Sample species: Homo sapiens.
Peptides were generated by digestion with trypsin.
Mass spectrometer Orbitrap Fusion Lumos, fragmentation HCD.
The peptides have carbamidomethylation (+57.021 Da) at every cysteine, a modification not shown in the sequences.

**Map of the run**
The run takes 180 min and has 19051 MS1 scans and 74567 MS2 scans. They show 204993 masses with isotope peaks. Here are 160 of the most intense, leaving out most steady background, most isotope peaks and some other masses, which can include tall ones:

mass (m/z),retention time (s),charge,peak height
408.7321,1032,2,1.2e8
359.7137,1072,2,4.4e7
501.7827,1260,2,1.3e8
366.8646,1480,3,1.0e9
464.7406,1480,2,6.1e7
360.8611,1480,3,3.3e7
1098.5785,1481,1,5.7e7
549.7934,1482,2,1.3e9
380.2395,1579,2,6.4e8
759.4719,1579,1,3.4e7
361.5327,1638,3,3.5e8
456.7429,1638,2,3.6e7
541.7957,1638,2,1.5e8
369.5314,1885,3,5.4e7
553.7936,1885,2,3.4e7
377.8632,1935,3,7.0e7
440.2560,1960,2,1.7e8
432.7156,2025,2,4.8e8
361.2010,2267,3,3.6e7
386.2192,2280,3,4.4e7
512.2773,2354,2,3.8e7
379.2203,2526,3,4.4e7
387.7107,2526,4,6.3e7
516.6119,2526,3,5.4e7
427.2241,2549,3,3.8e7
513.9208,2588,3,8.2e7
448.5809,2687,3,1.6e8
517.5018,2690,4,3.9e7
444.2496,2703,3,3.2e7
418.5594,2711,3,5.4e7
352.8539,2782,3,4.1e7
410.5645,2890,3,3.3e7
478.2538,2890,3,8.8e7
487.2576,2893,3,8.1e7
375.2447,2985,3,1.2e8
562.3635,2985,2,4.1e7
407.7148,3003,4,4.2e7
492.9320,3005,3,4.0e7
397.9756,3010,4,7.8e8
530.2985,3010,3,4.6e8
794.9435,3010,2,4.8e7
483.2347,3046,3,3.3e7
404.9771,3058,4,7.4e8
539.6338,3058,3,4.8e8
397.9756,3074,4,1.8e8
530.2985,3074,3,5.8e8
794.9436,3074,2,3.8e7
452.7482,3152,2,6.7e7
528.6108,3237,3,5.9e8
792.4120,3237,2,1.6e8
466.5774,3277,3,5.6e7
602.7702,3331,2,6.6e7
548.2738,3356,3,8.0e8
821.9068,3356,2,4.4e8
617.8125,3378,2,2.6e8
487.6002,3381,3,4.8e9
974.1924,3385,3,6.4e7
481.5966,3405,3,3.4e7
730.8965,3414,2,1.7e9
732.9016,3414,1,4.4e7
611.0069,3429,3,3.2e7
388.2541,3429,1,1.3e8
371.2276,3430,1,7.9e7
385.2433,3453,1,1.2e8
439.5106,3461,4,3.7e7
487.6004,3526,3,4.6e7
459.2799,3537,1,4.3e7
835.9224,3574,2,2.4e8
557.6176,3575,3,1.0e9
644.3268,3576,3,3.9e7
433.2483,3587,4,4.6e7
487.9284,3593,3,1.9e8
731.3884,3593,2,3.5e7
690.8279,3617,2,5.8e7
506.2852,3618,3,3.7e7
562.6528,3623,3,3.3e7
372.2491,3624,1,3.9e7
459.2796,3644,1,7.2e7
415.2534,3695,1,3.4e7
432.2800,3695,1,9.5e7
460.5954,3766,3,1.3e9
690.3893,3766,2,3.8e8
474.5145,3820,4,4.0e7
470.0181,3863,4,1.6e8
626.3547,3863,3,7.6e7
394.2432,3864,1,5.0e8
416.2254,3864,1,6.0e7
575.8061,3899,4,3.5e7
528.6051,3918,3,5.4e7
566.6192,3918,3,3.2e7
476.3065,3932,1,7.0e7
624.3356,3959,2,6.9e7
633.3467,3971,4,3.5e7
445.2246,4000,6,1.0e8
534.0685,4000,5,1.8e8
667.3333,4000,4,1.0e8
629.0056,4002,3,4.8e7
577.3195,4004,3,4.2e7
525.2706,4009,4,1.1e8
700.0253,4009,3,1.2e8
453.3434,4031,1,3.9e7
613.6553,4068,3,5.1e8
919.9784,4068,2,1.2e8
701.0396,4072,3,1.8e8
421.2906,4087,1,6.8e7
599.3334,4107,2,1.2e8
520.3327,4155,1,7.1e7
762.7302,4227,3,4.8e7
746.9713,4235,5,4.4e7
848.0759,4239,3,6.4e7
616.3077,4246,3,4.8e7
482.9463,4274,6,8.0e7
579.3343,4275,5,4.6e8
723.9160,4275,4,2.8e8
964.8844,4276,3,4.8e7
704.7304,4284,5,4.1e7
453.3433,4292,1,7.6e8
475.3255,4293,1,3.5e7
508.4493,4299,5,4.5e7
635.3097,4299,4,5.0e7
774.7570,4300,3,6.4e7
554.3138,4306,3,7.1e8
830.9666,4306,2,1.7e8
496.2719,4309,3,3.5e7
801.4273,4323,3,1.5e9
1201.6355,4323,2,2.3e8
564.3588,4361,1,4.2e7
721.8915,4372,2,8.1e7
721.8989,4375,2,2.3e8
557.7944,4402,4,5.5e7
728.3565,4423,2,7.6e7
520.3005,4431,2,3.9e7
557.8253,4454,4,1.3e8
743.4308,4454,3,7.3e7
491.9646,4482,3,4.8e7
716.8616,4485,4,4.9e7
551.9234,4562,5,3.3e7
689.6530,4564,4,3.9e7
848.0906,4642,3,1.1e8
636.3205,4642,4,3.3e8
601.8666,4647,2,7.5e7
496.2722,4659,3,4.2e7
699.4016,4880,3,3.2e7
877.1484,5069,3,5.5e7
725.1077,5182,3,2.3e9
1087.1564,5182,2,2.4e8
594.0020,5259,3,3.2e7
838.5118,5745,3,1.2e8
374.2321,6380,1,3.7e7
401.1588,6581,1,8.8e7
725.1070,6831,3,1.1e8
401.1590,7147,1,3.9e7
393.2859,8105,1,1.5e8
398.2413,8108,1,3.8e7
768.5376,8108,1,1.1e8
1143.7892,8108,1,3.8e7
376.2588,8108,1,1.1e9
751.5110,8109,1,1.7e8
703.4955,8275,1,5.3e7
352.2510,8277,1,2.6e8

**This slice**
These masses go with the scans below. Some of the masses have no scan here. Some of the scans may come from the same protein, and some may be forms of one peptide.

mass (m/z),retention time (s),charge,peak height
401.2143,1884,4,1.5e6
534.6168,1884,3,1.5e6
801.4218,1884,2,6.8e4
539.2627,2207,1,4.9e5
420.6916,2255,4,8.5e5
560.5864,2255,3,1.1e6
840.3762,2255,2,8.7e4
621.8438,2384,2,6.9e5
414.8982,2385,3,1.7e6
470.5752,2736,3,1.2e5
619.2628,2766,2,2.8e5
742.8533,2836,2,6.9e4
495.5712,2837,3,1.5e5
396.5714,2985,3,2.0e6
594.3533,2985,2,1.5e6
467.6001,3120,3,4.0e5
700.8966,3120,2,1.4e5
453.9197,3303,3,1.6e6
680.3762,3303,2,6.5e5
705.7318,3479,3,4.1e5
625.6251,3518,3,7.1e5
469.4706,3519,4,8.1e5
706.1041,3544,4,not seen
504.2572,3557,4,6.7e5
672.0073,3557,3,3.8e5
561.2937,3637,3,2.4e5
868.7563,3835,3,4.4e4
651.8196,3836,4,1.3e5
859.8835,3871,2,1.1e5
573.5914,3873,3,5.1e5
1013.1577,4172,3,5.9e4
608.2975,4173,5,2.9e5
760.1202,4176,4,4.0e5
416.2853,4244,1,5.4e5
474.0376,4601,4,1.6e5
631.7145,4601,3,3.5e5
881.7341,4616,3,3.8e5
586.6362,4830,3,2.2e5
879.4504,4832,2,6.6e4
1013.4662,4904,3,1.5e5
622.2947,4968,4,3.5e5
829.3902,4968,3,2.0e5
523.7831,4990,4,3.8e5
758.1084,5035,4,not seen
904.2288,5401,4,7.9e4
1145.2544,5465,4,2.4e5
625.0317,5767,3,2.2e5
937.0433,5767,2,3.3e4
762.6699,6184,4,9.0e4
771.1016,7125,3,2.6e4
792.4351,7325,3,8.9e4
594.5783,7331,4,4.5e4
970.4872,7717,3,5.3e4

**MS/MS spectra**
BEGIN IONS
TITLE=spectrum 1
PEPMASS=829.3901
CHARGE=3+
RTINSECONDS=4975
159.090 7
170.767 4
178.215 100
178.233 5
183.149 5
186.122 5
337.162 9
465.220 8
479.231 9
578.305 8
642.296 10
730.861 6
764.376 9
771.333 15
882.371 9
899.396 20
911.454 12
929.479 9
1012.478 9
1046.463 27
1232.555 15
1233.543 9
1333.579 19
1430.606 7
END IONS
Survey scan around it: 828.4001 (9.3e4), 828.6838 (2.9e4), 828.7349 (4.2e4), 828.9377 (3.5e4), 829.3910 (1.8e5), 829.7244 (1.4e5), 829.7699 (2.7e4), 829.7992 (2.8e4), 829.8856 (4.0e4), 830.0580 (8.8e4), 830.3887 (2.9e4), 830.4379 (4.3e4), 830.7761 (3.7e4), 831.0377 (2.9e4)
Ranked matches:
#1 AQHQLGEFK(+114.04)TWFQEYMNSK, 99%
Fragment assignments: 1046.463: y8, 899.396: y7, 1333.579: y10, 1232.555: y9, 771.333: y6, 911.454: b8, 642.296: y5, 882.371: y7-NH3, 764.376: b7, 337.162: b3, 479.231: y4, 465.220: b4, 578.305: b5, 159.090: imm W

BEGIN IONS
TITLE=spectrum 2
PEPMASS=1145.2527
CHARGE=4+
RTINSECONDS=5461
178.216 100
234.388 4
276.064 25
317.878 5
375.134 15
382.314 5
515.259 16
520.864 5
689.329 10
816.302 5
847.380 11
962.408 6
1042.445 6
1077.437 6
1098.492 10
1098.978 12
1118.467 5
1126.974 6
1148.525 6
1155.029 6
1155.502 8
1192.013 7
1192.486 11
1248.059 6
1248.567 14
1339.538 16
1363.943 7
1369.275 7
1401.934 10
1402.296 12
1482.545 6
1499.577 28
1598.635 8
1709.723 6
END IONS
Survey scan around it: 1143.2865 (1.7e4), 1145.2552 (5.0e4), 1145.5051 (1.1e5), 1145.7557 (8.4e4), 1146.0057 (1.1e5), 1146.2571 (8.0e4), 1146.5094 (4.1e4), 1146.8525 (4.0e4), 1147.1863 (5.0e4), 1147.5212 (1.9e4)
Ranked matches:
#1 CDVTDNQSEVADKTEDYLWLK(+114.04)LNQVCFDDDGTSSPQDR, 85%
Fragment assignments: 1499.577: y13, 276.064: b2, 1339.538: y12, 515.259: y4, 375.134: b3, 1248.567: y20^2+i, 1192.486: y11, 847.380: y8, 689.329: y6, 1401.934: y35^3, 1098.492: y18^2, 1598.635: y14, 1192.013: b20^2, 1042.445: b18^2, 1077.437: y10, 1126.974: b19-NH3^2, 1155.029: y19^2, 962.408: y9, 1482.545: y13-NH3, 1248.059: y20^2

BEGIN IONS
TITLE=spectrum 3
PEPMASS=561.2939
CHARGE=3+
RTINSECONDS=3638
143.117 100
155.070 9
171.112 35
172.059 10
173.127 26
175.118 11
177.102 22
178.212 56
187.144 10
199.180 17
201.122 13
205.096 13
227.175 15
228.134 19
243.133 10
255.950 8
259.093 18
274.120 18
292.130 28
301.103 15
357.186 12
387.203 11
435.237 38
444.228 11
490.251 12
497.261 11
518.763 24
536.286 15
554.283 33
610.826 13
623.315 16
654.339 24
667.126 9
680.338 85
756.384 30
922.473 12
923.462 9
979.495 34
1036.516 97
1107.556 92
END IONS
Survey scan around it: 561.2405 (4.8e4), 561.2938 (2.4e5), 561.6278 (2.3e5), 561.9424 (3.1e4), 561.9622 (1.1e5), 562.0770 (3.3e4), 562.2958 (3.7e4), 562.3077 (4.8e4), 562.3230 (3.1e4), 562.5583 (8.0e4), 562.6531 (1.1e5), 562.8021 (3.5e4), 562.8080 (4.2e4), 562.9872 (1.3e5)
Ranked matches:
#1 GLGFSIAGGK(+114.04)GSTPYR, 99%
Fragment assignments: 143.117: a2, 1036.516: y9, 1107.556: y10, 680.338: y6, 435.237: y3, 171.112: b2, 979.495: y8, 554.283: y10^2, 756.384: y14^2, 292.130: internal-GFS, 173.127: internal-SI-CO, 518.763: y9^2, 654.339: y12^2, 177.102: internal-GF-CO, 228.134: b3, 274.120: internal-GFS-H2O, 623.315: y5, 536.286: y4, 201.122: internal-SI, 610.826: y11^2, 205.096: internal-GF, 357.186: internal-GGK(+114.04), 490.251: y8^2, 922.473: y7, 444.228: b5-H2O, 175.118: y1

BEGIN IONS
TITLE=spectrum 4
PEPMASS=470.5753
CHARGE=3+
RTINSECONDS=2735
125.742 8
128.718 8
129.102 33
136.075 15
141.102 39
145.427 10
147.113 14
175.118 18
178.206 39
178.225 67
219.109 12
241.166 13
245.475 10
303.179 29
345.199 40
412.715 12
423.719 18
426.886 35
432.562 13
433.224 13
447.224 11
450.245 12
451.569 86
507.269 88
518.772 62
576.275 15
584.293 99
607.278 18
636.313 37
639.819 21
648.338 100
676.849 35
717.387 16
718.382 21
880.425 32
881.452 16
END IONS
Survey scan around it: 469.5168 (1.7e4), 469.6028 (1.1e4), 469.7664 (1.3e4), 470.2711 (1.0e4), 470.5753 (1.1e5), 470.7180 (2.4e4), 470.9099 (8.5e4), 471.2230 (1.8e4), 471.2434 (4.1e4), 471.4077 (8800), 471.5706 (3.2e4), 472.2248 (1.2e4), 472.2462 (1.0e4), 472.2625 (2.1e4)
Ranked matches:
#1 K(+114.04)MRPFEGFQR, 99%
Fragment assignments: 584.293: y9^2, 507.269: y4, 518.772: y8^2, 636.313: y5, 880.425: y7, 303.179: y2, 175.118: y1, 433.224: y3-NH3, 450.245: y3

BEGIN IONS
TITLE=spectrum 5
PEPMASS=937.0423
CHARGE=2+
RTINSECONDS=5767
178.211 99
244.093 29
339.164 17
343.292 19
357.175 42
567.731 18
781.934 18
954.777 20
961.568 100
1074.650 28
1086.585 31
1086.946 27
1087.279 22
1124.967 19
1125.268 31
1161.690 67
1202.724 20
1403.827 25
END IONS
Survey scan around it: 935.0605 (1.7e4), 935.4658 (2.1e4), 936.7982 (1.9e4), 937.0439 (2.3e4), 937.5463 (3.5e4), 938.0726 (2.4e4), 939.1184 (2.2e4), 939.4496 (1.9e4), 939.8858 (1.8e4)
Ranked matches:
#1 ENLLK(+114.04)SLPASLSFLVK, 90%
Fragment assignments: 961.568: y9, 1161.690: y11, 357.175: b3, 244.093: b2, 1074.650: y10, 1403.827: y12, 339.164: b3-H2O

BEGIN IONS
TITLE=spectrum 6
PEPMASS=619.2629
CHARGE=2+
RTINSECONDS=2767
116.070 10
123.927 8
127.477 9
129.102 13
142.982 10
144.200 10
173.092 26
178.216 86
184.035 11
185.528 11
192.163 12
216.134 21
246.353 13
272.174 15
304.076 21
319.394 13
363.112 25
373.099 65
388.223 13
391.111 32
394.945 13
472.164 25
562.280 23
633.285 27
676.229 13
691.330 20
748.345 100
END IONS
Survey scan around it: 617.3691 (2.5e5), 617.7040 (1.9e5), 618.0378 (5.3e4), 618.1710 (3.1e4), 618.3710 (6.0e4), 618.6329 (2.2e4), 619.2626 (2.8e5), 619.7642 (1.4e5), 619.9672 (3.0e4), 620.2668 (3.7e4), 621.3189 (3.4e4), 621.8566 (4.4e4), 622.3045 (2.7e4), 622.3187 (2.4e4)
Ranked matches: no confident match

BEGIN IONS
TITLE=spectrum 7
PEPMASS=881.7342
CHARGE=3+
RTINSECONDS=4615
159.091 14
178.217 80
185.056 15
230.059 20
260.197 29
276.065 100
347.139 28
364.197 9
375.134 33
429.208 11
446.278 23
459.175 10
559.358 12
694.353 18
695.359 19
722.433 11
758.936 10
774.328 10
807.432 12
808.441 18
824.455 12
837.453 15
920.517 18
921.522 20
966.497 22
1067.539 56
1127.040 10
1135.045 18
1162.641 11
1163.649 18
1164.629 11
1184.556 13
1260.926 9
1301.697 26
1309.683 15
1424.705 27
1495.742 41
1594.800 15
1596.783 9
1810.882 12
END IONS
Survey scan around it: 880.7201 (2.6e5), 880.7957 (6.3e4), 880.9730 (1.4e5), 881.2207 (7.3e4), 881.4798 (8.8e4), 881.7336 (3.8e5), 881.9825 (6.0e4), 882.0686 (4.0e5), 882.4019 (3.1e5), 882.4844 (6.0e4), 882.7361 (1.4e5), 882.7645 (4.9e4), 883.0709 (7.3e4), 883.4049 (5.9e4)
Ranked matches:
#1 CDVTDNQSEVADK(+114.04)TEDYLWLK, 99%
Fragment assignments: 276.065: b2, 1067.539: y8, 1495.742: y11, 375.134: b3, 260.197: y2, 347.139: a3, 1424.705: y10, 446.278: y3, 966.497: y7, 1135.045: y18^2, 1594.800: y12, 837.453: y6, 1309.683: y9, 159.091: imm W, 1184.556: y19^2, 559.358: y4, 1810.882: y14, 429.208: internal-ADK(+114.04), 722.433: y5

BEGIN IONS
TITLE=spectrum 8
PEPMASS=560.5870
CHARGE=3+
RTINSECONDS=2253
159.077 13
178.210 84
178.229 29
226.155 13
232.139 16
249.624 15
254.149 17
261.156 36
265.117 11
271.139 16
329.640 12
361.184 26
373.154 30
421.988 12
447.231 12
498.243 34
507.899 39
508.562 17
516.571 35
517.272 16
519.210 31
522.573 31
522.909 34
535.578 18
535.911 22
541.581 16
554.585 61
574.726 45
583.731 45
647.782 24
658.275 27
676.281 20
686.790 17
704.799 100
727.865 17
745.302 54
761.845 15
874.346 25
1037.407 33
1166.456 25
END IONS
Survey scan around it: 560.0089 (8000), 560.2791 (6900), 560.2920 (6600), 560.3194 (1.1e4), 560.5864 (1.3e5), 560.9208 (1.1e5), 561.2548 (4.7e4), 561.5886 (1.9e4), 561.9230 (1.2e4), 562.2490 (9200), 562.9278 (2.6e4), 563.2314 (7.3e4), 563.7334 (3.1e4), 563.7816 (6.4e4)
Ranked matches:
#1 GTLK(+114.04)EYESCHEGR, 99%
Fragment assignments: 704.799: y10^2, 554.585: p-H2O^3, 745.302: y6, 583.731: y9^2, 574.726: y9-H2O^2, 507.899: y11^3, 498.243: y4, 1037.407: y8, 519.210: y8^2, 373.154: y6^2, 658.275: y5, 361.184: y3, 874.346: y7, 1166.456: y9, 254.149: b3-H2O, 232.139: y2, 541.581: y12^3, 249.624: y4^2, 159.077: b2, 329.640: y5^2

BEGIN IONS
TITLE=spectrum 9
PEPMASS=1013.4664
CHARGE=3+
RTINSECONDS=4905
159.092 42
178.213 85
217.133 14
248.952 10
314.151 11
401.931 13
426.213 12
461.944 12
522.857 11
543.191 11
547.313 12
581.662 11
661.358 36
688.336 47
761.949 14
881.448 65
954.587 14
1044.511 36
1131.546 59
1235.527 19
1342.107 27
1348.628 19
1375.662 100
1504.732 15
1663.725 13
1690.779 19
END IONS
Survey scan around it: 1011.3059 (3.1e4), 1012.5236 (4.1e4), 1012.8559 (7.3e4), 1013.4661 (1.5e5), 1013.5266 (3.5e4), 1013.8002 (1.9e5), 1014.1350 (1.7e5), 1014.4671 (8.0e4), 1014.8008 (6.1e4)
Ranked matches:
#1 IGWSLDSCSTQLGEEPFSYGYGGTGK(+114.04)K, 90%
Fragment assignments: 1375.662: y12, 881.448: y8, 1131.546: y10, 688.336: y12^2, 159.092: imm W, 661.358: y6, 1044.511: y9, 1235.527: b11, 1348.628: b12, 1690.779: y15, 1504.732: y13, 1663.725: b15, 547.313: y4, 426.213: b4-H2O

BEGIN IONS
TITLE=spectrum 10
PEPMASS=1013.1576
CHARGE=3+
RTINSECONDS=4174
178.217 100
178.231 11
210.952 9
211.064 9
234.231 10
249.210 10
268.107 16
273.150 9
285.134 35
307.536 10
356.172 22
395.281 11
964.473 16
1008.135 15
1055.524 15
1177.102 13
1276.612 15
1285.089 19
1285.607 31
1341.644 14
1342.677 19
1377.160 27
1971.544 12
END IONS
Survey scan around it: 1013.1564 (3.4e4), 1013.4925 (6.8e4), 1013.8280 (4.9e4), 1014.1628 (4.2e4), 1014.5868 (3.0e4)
Ranked matches:
#1 FHAIGCLETVEGEK(+114.04)QQEHEVQWLR, 60%
Fragment assignments: 285.134: b2, 1377.160: y22^2, 356.172: b3, 1285.089: y20^2, 1055.524: y16^2, 1276.612: y20-NH3^2, 1341.644: y21^2

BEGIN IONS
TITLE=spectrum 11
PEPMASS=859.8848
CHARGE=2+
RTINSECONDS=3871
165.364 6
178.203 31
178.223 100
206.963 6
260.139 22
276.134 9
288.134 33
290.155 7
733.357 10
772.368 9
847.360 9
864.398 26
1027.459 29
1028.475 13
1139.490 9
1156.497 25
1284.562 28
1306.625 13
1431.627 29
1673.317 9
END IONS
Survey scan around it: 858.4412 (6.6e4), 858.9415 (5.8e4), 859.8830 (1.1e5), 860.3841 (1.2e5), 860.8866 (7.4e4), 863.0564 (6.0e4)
Ranked matches:
#1 TWFQEYMNSK(+114.04)DR, 99%
Fragment assignments: 288.134: b2, 1027.459: y7, 1431.627: y10, 1284.562: y9, 864.398: y6, 1156.497: y8, 260.139: a2, 733.357: y5, 276.134: internal-FQ

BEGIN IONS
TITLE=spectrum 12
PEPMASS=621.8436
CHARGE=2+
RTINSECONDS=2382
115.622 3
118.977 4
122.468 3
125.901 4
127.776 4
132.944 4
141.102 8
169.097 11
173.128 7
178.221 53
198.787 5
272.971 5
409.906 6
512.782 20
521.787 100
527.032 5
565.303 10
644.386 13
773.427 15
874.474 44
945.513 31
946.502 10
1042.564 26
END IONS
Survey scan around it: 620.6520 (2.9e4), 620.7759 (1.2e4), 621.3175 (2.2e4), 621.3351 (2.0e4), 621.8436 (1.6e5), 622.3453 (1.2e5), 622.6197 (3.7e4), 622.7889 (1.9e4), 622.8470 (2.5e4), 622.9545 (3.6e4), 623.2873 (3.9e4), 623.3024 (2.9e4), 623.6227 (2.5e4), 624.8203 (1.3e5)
Ranked matches:
#1 LSPATENK(+114.04)LR, 99%
Fragment assignments: 521.787: y8^2, 874.474: y6, 945.513: y7, 1042.564: y8, 512.782: y8-H2O^2, 773.427: y5, 644.386: y4, 169.097: internal-PA, 565.303: y9^2, 141.102: internal-PA-CO, 173.128: a2

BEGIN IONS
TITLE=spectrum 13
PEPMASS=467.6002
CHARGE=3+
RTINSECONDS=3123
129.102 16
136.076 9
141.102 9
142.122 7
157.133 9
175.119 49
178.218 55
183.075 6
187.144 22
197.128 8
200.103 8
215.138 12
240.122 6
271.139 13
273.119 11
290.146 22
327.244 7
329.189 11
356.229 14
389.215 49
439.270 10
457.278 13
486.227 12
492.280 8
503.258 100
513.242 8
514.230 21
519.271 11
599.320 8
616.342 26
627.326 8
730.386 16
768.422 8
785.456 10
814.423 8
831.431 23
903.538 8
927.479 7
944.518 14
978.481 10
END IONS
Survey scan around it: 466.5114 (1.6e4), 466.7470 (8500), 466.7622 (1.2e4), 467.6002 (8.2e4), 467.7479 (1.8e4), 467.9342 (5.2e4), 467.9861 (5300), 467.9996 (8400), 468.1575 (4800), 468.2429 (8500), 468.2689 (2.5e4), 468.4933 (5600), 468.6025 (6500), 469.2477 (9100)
Ranked matches:
#1 LTK(+114.04)LTNLNVDR, 99%
Fragment assignments: 503.258: y4, 175.119: y1, 389.215: y3, 616.342: y5, 831.431: y7, 290.146: y2, 187.144: a2, 730.386: y6, 944.518: y8, 356.229: internal-K(+114.04)L, 457.278: b3, 486.227: y4-NH3, 215.138: b2, 273.119: y2-NH3, 785.456: b6, 439.270: b3-H2O, 599.320: y5-NH3, 197.128: b2-H2O, 768.422: b6-NH3

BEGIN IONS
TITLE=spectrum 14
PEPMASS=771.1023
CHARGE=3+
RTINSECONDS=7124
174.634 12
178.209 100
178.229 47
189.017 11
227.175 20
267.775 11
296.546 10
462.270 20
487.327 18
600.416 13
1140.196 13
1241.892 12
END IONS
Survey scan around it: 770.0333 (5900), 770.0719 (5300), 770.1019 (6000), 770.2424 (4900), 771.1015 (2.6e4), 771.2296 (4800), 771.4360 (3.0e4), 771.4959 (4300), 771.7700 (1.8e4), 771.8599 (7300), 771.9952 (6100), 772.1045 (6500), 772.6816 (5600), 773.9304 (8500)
Ranked matches:
#1 LLIFIIPGNPGFSAFYVPFAK, 60%
Fragment assignments: 462.270: y4, 227.175: b2, 487.327: b4, 600.416: b5

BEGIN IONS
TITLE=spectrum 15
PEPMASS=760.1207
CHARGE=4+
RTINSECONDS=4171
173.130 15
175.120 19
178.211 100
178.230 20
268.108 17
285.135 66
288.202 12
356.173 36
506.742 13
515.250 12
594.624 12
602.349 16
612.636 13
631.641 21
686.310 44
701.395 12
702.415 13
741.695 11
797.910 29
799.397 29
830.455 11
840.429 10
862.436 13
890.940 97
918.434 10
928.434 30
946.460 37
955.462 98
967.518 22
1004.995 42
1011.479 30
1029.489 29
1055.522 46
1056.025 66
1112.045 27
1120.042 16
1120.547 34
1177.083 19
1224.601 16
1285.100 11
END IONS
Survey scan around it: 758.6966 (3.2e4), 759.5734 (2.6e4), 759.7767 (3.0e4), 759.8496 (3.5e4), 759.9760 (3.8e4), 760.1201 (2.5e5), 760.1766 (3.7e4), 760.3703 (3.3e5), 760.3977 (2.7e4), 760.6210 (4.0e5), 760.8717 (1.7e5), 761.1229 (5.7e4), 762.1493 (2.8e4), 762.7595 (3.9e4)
Ranked matches:
#1 FHAIGCLETVEGEK(+114.04)QQEHEVQWLR, 99%
Fragment assignments: 955.462: y14^2, 890.940: y13^2, 1056.025: y16^2+i, 285.135: b2, 1055.522: y16^2, 686.310: b6, 1004.995: y15^2, 946.460: y14-H2O^2, 356.173: b3, 1120.547: y17^2+i, 1011.479: b9-H2O, 928.434: b8, 797.910: y11^2, 1029.489: b9, 799.397: b7, 967.518: y7, 175.120: y1, 1120.042: y17^2, 602.349: y4, 1224.601: y9, 862.436: y12^2, 515.250: b9^2, 288.202: y2, 1285.100: y20^2, 830.455: y6, 918.434: y22^3

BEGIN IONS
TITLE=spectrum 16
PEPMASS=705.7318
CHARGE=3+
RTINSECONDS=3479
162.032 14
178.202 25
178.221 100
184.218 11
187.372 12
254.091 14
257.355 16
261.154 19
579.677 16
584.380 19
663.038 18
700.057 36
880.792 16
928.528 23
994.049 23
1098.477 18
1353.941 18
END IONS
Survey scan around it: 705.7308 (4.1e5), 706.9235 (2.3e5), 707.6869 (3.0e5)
Ranked matches:
#1 KPGVIDKFTSDTK(+114.04)PIINK, 30%
#2 KPGVIDK(+114.04)FTSDTKPIINK, 20%
#3 K(+114.04)PGVIDKFTSDTKPIINK, 5%
Too few site-determining ions to place the modification firmly.
Fragment assignments for the leading candidate: 700.057: p-NH3^3, 994.049: y17^2, 584.380: y5, 261.154: y2, 663.038: y17^3

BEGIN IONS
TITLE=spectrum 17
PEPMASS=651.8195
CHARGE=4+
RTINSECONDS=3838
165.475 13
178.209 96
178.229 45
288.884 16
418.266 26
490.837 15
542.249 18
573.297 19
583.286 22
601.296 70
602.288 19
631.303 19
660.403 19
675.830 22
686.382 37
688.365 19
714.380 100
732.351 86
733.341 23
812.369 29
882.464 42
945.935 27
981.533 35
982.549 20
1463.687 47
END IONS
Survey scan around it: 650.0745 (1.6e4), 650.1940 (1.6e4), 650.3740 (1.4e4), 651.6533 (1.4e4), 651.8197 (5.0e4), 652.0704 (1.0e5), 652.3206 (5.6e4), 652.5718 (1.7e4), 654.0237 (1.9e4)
Ranked matches:
#1 REVESLPAVCPSDGCTWK(+114.04)GTLK, 90%
Fragment assignments: 714.380: b6, 732.351: y12^2, 601.296: b5, 1463.687: y12, 882.464: b8, 686.382: a6, 981.533: b9, 812.369: y13^2, 945.935: y16^2, 418.266: y4, 583.286: b5-H2O, 631.303: y10-H2O^2, 573.297: a5, 660.403: y5

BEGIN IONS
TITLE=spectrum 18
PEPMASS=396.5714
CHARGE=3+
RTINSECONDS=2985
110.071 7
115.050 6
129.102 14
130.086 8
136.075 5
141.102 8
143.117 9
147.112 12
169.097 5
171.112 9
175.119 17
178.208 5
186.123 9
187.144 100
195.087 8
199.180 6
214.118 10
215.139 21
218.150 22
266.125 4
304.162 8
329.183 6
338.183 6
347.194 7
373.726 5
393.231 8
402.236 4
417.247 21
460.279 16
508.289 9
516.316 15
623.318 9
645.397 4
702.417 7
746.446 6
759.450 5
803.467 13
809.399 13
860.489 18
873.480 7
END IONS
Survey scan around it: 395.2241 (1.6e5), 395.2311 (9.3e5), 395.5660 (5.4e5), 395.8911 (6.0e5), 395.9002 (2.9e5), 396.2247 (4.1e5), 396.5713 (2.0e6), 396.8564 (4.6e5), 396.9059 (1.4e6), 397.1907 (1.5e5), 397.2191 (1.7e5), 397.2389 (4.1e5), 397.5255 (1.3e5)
Ranked matches:
#1 TLLGTK(+114.04)LEAK, 99%
Fragment assignments: 187.144: a2, 218.150: y2, 215.139: b2, 860.489: y7, 460.279: y4, 129.102: y1-H2O, 803.467: y6, 147.112: y1, 171.112: internal-LG, 143.117: internal-LG-CO, 130.086: y1-NH3, 393.231: y6-H2O^2, 702.417: y5, 347.194: y3, 329.183: y3-H2O, 402.236: y6^2

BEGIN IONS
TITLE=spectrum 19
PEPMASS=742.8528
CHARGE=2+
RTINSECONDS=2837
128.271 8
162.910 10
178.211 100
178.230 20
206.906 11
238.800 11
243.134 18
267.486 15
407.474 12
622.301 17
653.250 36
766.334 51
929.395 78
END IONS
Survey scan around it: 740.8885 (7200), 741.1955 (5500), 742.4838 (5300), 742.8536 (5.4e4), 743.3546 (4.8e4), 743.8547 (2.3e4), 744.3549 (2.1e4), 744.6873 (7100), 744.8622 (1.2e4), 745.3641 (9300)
Ranked matches:
#1 LEAK(+114.04)YLCSACR, 90%
Fragment assignments: 929.395: y7, 766.334: y6, 653.250: y5, 243.134: b2

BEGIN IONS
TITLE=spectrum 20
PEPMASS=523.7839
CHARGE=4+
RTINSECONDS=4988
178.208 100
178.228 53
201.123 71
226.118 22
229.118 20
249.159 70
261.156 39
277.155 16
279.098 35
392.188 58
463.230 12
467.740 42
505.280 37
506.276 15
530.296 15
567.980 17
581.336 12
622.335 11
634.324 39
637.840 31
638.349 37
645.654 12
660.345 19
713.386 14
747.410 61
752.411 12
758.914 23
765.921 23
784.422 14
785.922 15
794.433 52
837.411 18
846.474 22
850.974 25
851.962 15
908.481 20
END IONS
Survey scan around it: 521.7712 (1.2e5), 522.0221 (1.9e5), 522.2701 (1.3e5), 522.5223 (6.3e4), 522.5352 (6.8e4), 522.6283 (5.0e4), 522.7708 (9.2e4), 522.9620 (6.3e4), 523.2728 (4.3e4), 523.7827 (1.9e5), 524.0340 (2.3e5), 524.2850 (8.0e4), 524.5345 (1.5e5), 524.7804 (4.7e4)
Ranked matches:
#1 LYDLAK(+114.04)NADKVLELMNK, 90%
#2 LYDLAKNADK(+114.04)VLELMNK, 10%
Too few site-determining ions to place the modification firmly.
Fragment assignments for the leading candidate: 201.123: internal-DL-CO, 249.159: a2, 747.410: y6, 392.188: b3, 794.433: b13^2, 634.324: y5, 261.156: y2, 505.280: y4, 279.098: internal-YD, 637.840: y11^2, 850.974: b14^2, 758.914: y12^2, 846.474: y7, 229.118: internal-DL, 908.481: y15^2, 660.345: y16^3, 277.155: b2, 506.276: y12^3, 785.922: b13-NH3^2

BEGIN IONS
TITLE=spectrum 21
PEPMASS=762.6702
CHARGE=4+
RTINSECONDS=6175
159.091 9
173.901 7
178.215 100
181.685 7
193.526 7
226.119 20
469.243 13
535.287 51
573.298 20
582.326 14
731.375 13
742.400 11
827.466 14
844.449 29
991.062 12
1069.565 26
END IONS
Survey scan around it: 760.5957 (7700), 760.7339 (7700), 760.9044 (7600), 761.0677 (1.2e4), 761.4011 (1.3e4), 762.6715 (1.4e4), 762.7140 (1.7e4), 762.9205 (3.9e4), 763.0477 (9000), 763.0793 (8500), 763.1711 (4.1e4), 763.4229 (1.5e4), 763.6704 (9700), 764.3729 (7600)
Ranked matches:
#1 NADK(+114.04)VLELMNKLLSPVVPQISAPQSNK, 35%
#2 NADKVLELMNK(+114.04)LLSPVVPQISAPQSNK, 20%
Too few site-determining ions to place the modification firmly.
Fragment assignments for the leading candidate: 535.287: y10^2, 844.449: y8, 1069.565: y10, 226.119: internal-PQ, 573.298: y5, 731.375: y7, 742.400: b12^2

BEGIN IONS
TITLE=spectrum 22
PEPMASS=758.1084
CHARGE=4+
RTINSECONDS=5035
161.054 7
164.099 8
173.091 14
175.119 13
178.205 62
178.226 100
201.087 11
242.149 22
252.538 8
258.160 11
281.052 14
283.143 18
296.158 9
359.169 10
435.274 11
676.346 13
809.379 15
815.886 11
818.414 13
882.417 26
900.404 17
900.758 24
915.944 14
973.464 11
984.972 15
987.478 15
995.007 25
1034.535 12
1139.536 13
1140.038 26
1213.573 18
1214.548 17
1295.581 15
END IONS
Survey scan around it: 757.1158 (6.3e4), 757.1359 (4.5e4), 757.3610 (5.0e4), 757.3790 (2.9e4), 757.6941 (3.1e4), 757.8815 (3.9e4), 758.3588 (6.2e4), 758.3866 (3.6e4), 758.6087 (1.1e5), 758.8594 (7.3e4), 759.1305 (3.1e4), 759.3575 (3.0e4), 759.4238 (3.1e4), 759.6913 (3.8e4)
Ranked matches:
#1 EALQYFYFLRDEK(+114.04)DSQGENM(+15.99)FLR, 60%
Fragment assignments: 1140.038: y17^2+i, 882.417: y7, 283.143: y4-NH3^2, 173.091: a2, 1139.536: y17^2, 818.414: y7-CH4SO, 175.119: y1, 201.087: b2, 435.274: y3, 296.158: b3-H2O

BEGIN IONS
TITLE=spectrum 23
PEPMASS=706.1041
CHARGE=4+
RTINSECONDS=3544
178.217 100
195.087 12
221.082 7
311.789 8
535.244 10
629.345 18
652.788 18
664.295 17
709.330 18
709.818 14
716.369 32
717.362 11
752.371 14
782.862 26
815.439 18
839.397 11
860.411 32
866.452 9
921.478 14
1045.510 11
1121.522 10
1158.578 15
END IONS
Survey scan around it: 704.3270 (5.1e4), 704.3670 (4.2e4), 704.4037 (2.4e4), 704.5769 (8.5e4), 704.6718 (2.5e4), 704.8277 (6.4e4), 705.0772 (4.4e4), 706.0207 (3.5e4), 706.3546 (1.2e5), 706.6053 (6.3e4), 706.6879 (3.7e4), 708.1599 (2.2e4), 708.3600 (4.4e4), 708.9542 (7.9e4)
Ranked matches:
#1 GHAGNPRDPTDEGIFISK(+114.04)VSPTGAAGR, 90%
Fragment assignments: 716.369: y8, 782.862: b15^2, 709.330: b14^2, 629.345: y7, 652.788: b13^2, 815.439: y9, 195.087: b2, 839.397: b16^2

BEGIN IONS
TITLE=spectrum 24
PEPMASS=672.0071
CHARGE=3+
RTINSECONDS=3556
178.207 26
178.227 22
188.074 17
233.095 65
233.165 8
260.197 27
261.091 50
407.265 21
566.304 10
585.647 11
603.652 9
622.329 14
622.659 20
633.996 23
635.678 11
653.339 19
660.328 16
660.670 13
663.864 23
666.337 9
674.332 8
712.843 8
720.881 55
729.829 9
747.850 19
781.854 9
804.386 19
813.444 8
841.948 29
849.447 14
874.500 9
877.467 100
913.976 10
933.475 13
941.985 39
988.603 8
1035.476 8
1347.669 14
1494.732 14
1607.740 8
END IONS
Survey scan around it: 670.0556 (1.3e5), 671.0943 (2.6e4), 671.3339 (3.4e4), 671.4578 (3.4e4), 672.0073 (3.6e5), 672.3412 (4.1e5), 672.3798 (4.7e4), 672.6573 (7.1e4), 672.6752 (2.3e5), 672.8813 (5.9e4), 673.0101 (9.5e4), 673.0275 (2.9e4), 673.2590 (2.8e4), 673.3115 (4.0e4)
Ranked matches:
#1 MEAK(+114.04)NSYVRDDAIFIK, 99%
Fragment assignments: 877.467: y14^2, 233.095: a2, 720.881: y12^2, 261.091: b2, 941.985: y15^2, 841.948: y13^2, 260.197: y2, 663.864: y11^2, 407.265: y3, 804.386: b13^2, 747.850: b12^2, 933.475: y15-NH3^2, 666.337: p-NH3^3, 1607.740: b13

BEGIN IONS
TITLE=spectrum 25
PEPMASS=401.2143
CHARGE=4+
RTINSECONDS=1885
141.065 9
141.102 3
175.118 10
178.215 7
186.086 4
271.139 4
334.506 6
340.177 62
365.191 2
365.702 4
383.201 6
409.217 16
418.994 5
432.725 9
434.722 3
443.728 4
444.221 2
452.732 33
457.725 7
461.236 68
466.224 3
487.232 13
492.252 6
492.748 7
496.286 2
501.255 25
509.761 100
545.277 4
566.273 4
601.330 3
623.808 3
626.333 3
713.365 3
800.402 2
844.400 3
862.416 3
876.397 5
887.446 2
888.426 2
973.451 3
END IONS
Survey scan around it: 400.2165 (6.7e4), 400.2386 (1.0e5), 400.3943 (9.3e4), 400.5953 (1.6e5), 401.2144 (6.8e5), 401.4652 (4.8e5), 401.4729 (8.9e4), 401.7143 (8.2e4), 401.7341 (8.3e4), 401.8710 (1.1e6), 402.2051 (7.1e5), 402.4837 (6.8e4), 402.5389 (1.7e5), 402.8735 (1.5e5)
Ranked matches:
#1 LK(+114.04)GTSPSSSSRPQR, 90%
Fragment assignments: 452.732: y8^2, 501.255: y9^2, 409.217: y7^2, 175.118: y1, 492.748: y9-NH3^2, 492.252: y9-H2O^2, 334.506: y9^3, 383.201: y3-NH3, 365.702: y6^2, 443.728: y8-H2O^2, 626.333: y5-NH3, 601.330: b5, 713.365: y6-NH3, 623.808: y12^2, 800.402: y7-NH3, 444.221: y8-NH3^2, 887.446: y8-NH3, 496.286: b4-H2O

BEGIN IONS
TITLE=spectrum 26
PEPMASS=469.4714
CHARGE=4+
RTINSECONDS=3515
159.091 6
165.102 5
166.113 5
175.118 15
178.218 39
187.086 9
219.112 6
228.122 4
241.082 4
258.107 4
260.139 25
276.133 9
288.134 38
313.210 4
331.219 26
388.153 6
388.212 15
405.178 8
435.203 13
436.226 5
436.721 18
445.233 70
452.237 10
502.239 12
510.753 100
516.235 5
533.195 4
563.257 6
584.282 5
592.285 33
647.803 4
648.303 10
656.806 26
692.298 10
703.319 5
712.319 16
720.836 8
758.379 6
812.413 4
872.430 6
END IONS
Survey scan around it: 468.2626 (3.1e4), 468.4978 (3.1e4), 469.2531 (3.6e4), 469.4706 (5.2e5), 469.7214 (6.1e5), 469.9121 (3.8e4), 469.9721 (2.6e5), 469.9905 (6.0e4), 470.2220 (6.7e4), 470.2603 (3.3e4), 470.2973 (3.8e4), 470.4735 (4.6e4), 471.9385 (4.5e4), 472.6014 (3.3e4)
Ranked matches:
#1 TWFQEYMNSK(+114.04)DRR, 99%
Fragment assignments: 510.753: y7^2, 445.233: y6^2, 288.134: b2, 592.285: y8^2, 331.219: y2, 656.806: y9^2, 260.139: a2, 436.721: y6-NH3^2, 712.319: y10-NH3^2, 175.118: y1, 388.212: y5^2, 435.203: b3, 502.239: y7-NH3^2, 692.298: b5, 276.133: internal-FQ, 405.178: internal-FQE, 720.836: y10^2, 563.257: b4, 872.430: y6-NH3, 159.091: imm W, 166.113: y2^2, 436.226: y6-H2O^2, 313.210: y2-H2O, 647.803: y9-H2O^2, 258.107: internal-QE

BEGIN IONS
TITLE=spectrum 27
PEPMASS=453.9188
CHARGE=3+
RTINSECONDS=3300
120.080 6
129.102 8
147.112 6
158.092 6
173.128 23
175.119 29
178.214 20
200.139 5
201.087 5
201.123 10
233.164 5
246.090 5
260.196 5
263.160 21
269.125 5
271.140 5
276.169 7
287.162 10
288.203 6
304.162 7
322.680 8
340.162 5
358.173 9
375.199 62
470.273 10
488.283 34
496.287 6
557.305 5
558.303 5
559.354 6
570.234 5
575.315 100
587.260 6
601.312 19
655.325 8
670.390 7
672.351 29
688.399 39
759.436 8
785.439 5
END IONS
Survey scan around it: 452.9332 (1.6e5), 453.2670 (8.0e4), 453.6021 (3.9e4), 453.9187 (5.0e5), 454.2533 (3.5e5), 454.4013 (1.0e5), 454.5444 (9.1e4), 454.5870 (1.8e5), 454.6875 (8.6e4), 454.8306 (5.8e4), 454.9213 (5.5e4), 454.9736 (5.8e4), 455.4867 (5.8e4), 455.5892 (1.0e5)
Ranked matches:
#1 LK(+114.04)NMALSIAER, 99%
Fragment assignments: 575.315: y5, 375.199: y3, 688.399: y6, 488.283: y4, 175.119: y1, 672.351: b5, 173.128: internal-LS-CO, 601.312: b4, 470.273: b3, 201.123: internal-LS, 358.173: y3-NH3, 655.325: b5-NH3, 759.436: y7, 304.162: y2, 670.390: y6-H2O, 158.092: y1-NH3, 246.090: internal-NM, 201.087: internal-AE, 785.439: b6, 557.305: y5-H2O

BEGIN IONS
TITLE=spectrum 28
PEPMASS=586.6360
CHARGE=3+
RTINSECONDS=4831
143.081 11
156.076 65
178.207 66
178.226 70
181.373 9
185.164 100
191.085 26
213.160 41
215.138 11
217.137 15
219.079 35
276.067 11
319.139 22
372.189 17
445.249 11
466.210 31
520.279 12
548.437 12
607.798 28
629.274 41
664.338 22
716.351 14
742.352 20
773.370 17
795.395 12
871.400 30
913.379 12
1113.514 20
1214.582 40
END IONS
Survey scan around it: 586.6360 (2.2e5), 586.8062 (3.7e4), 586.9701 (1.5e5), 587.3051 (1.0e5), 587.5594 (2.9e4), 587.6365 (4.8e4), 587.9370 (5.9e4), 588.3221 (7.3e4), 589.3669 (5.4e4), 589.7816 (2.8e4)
Ranked matches:
#1 IVSMLTK(+114.04)ELYFYH, 99%
Fragment assignments: 185.164: a2, 156.076: y1, 213.160: b2, 629.274: y4, 1214.582: y8, 219.079: internal-SM, 466.210: y3, 871.400: y6, 607.798: y8^2, 191.085: internal-SM-CO, 664.338: y9^2, 319.139: y2, 742.352: y5, 773.370: y11^2, 372.189: internal-K(+114.04)E, 215.138: internal-LT

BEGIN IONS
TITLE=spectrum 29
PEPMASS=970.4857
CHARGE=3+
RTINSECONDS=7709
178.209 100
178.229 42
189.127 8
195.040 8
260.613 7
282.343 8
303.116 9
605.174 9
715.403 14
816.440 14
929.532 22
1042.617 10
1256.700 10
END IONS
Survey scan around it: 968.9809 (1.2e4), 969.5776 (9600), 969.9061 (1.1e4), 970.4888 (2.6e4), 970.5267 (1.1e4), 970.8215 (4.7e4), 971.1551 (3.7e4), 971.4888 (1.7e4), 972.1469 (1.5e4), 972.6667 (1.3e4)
Ranked matches:
#1 SISDMWTMVK(+114.04)QMTDVLLTPATDALK, 60%
Fragment assignments: 929.532: y9, 715.403: y7, 816.440: y8, 1042.617: y10, 1256.700: y12

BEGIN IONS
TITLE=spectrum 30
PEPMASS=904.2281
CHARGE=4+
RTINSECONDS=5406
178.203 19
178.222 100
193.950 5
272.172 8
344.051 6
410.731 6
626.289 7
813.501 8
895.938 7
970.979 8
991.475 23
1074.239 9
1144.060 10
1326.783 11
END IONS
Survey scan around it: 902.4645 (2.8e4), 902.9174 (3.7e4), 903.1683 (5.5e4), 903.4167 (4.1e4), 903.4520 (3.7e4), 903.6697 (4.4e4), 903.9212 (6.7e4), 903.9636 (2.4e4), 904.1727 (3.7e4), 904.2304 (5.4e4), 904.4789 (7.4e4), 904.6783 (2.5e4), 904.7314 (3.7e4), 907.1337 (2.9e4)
Ranked matches:
#1 AGGPLGLSIVGGSDHSSHPFGVQEPGVFISK(+114.04)VLPR isolated at M+1, 60%
Fragment assignments: 1326.783: y11, 1144.060: b24^2, 813.501: y6, 272.172: y2

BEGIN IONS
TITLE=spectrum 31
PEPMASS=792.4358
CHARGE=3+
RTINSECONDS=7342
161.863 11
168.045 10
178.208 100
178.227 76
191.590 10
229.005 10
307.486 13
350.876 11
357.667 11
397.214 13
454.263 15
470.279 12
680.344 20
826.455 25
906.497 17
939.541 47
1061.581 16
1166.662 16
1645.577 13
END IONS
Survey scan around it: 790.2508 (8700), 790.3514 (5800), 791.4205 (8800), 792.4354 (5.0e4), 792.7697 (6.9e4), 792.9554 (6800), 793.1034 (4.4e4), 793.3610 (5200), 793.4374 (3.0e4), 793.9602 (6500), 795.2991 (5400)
Ranked matches:
#1 HNLSEVLLATMNILFTQFKR, 90%
Fragment assignments: 939.541: y7, 826.455: y6, 680.344: b6, 906.497: b8, 1061.581: b10-NH3, 1166.662: y9, 397.214: b7^2, 470.279: y7^2

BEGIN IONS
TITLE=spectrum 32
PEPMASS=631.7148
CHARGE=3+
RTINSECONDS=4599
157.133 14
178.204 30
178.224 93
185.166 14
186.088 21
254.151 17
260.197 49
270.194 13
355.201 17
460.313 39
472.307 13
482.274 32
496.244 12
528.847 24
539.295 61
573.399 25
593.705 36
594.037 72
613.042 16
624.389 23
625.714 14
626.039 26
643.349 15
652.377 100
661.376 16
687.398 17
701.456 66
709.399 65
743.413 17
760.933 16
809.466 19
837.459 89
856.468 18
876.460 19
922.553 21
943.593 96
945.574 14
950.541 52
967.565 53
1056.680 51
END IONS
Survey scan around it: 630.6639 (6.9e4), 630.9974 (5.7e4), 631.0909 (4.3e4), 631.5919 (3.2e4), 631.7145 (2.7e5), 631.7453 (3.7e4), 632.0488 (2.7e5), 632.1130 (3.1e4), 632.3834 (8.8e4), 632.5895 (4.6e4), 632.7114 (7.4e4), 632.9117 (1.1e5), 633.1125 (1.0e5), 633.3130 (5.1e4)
Ranked matches:
#1 RLPDGIGQLK(+114.04)QLSILK, 99%
Fragment assignments: 652.377: b6, 943.593: y7, 837.459: b8, 701.456: y6, 709.399: b7, 539.295: b5, 950.541: b9, 1056.680: y8, 260.197: y2, 460.313: y4, 482.274: b4, 626.039: p-NH3^3, 573.399: y5, 528.847: y8^2, 922.553: a9, 186.088: internal-GQ, 809.466: a8, 355.201: b7^2, 760.933: b13^2, 625.714: p-H2O^3, 472.307: y7^2, 270.194: b2

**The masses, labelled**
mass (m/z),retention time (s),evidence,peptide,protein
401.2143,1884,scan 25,LK(+114.04)GTSPSSSSRPQR,NUP93
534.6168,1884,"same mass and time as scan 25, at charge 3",LK(+114.04)GTSPSSSSRPQR,NUP93
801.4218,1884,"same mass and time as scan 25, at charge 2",LK(+114.04)GTSPSSSSRPQR,NUP93
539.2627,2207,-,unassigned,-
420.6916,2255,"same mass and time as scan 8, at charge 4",GTLK(+114.04)EYESCHEGR,TRAF2
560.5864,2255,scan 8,GTLK(+114.04)EYESCHEGR,TRAF2
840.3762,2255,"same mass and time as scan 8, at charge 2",GTLK(+114.04)EYESCHEGR,TRAF2
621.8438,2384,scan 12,LSPATENK(+114.04)LR,NUP93
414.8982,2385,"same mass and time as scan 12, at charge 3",LSPATENK(+114.04)LR,NUP93
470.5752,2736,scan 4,K(+114.04)MRPFEGFQR,HNRNPUL1
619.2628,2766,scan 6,unassigned,-
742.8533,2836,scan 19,LEAK(+114.04)YLCSACR,TRAF2
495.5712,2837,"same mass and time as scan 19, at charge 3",LEAK(+114.04)YLCSACR,TRAF2
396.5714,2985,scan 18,TLLGTK(+114.04)LEAK,TRAF2
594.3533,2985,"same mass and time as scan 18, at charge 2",TLLGTK(+114.04)LEAK,TRAF2
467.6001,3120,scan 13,LTK(+114.04)LTNLNVDR,SCRIB
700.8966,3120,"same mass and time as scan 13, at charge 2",LTK(+114.04)LTNLNVDR,SCRIB
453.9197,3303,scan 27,LK(+114.04)NMALSIAER,NUP93
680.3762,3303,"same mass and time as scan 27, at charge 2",LK(+114.04)NMALSIAER,NUP93
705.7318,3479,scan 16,KPGVIDKFTSDTK(+114.04)PIINK (only a guess),"NUP93, if the peptide is right"
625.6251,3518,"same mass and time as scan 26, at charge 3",TWFQEYMNSK(+114.04)DRR,NUP93
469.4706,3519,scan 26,TWFQEYMNSK(+114.04)DRR,NUP93
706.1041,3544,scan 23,GHAGNPRDPTDEGIFISK(+114.04)VSPTGAAGR,SCRIB
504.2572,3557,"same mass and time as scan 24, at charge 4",MEAK(+114.04)NSYVRDDAIFIK,TRAF2
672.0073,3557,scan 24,MEAK(+114.04)NSYVRDDAIFIK,TRAF2
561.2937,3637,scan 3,GLGFSIAGGK(+114.04)GSTPYR,SCRIB
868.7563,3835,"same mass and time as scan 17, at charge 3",REVESLPAVCPSDGCTWK(+114.04)GTLK,TRAF2
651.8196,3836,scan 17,REVESLPAVCPSDGCTWK(+114.04)GTLK,TRAF2
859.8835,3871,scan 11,TWFQEYMNSK(+114.04)DR,NUP93
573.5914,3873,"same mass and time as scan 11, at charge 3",TWFQEYMNSK(+114.04)DR,NUP93
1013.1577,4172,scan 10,FHAIGCLETVEGEK(+114.04)QQEHEVQWLR (uncertain),"TRAF2, if the peptide is right"
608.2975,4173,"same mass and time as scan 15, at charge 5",FHAIGCLETVEGEK(+114.04)QQEHEVQWLR,TRAF2
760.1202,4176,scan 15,FHAIGCLETVEGEK(+114.04)QQEHEVQWLR,TRAF2
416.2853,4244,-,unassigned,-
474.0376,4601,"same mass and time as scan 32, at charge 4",RLPDGIGQLK(+114.04)QLSILK,SCRIB
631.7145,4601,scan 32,RLPDGIGQLK(+114.04)QLSILK,SCRIB
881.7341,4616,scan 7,CDVTDNQSEVADK(+114.04)TEDYLWLK,NUP93
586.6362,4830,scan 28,IVSMLTK(+114.04)ELYFYH,CASP3
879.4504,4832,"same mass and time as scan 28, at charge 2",IVSMLTK(+114.04)ELYFYH,CASP3
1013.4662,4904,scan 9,IGWSLDSCSTQLGEEPFSYGYGGTGK(+114.04)K,HNRNPUL1
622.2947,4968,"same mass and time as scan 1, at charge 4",AQHQLGEFK(+114.04)TWFQEYMNSK,NUP93
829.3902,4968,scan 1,AQHQLGEFK(+114.04)TWFQEYMNSK,NUP93
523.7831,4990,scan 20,LYDLAK(+114.04)NADKVLELMNK (site uncertain),NUP93
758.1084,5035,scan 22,EALQYFYFLRDEK(+114.04)DSQGENM(+15.99)FLR (uncertain),"NUP93, if the peptide is right"
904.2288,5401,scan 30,AGGPLGLSIVGGSDHSSHPFGVQEPGVFISK(+114.04)VLPR isolated at M+1 (uncertain),"SCRIB, if the peptide is right"
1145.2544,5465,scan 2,CDVTDNQSEVADKTEDYLWLK(+114.04)LNQVCFDDDGTSSPQDR,NUP93
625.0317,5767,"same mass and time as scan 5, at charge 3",ENLLK(+114.04)SLPASLSFLVK,SCRIB
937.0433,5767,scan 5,ENLLK(+114.04)SLPASLSFLVK,SCRIB
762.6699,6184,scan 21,NADK(+114.04)VLELMNKLLSPVVPQISAPQSNK (only a guess),"NUP93, if the peptide is right"
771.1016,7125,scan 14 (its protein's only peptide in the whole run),LLIFIIPGNPGFSAFYVPFAK (uncertain),"LDAH, if the peptide is right (rests on one peptide)"
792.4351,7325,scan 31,HNLSEVLLATMNILFTQFKR,NUP93
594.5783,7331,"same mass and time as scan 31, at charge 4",HNLSEVLLATMNILFTQFKR,NUP93
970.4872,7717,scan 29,SISDMWTMVK(+114.04)QMTDVLLTPATDALK (uncertain),"NUP93, if the peptide is right"

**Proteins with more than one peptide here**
- Scans 1, 2, 7, 11, 12, 20, 25, 26, 27 and 31: 10 peptides of Nuclear pore complex protein Nup93 (NUP93, Q8N1F7). These scans cover residues 341-372, 397-434, 628-644, 663-673 and 743-776 of its 819 residues. Scans 16, 21, 22 and 29 may belong here too.
- Scans 3, 5, 13, 23 and 32: 5 peptides of Protein scribble homolog (SCRIB, Q14160). These scans cover residues 160-175, 257-272, 311-321, 871-886 and 1121-1147 of its 1655 residues. Scan 30 may belong here too.
- Scans 4 and 9: 2 peptides of Heterogeneous nuclear ribonucleoprotein U-like protein 1 (HNRNPUL1, Q9BUJ2). These scans cover residues 284-310 and 517-526 of its 856 residues.
- Scans 8, 15, 17, 18, 19 and 24: 6 peptides of TNF receptor-associated factor 2 (TRAF2, Q12933). These scans cover residues 22-38, 98-128, 218-241 and 478-493 of its 501 residues. Scan 10 may belong here too.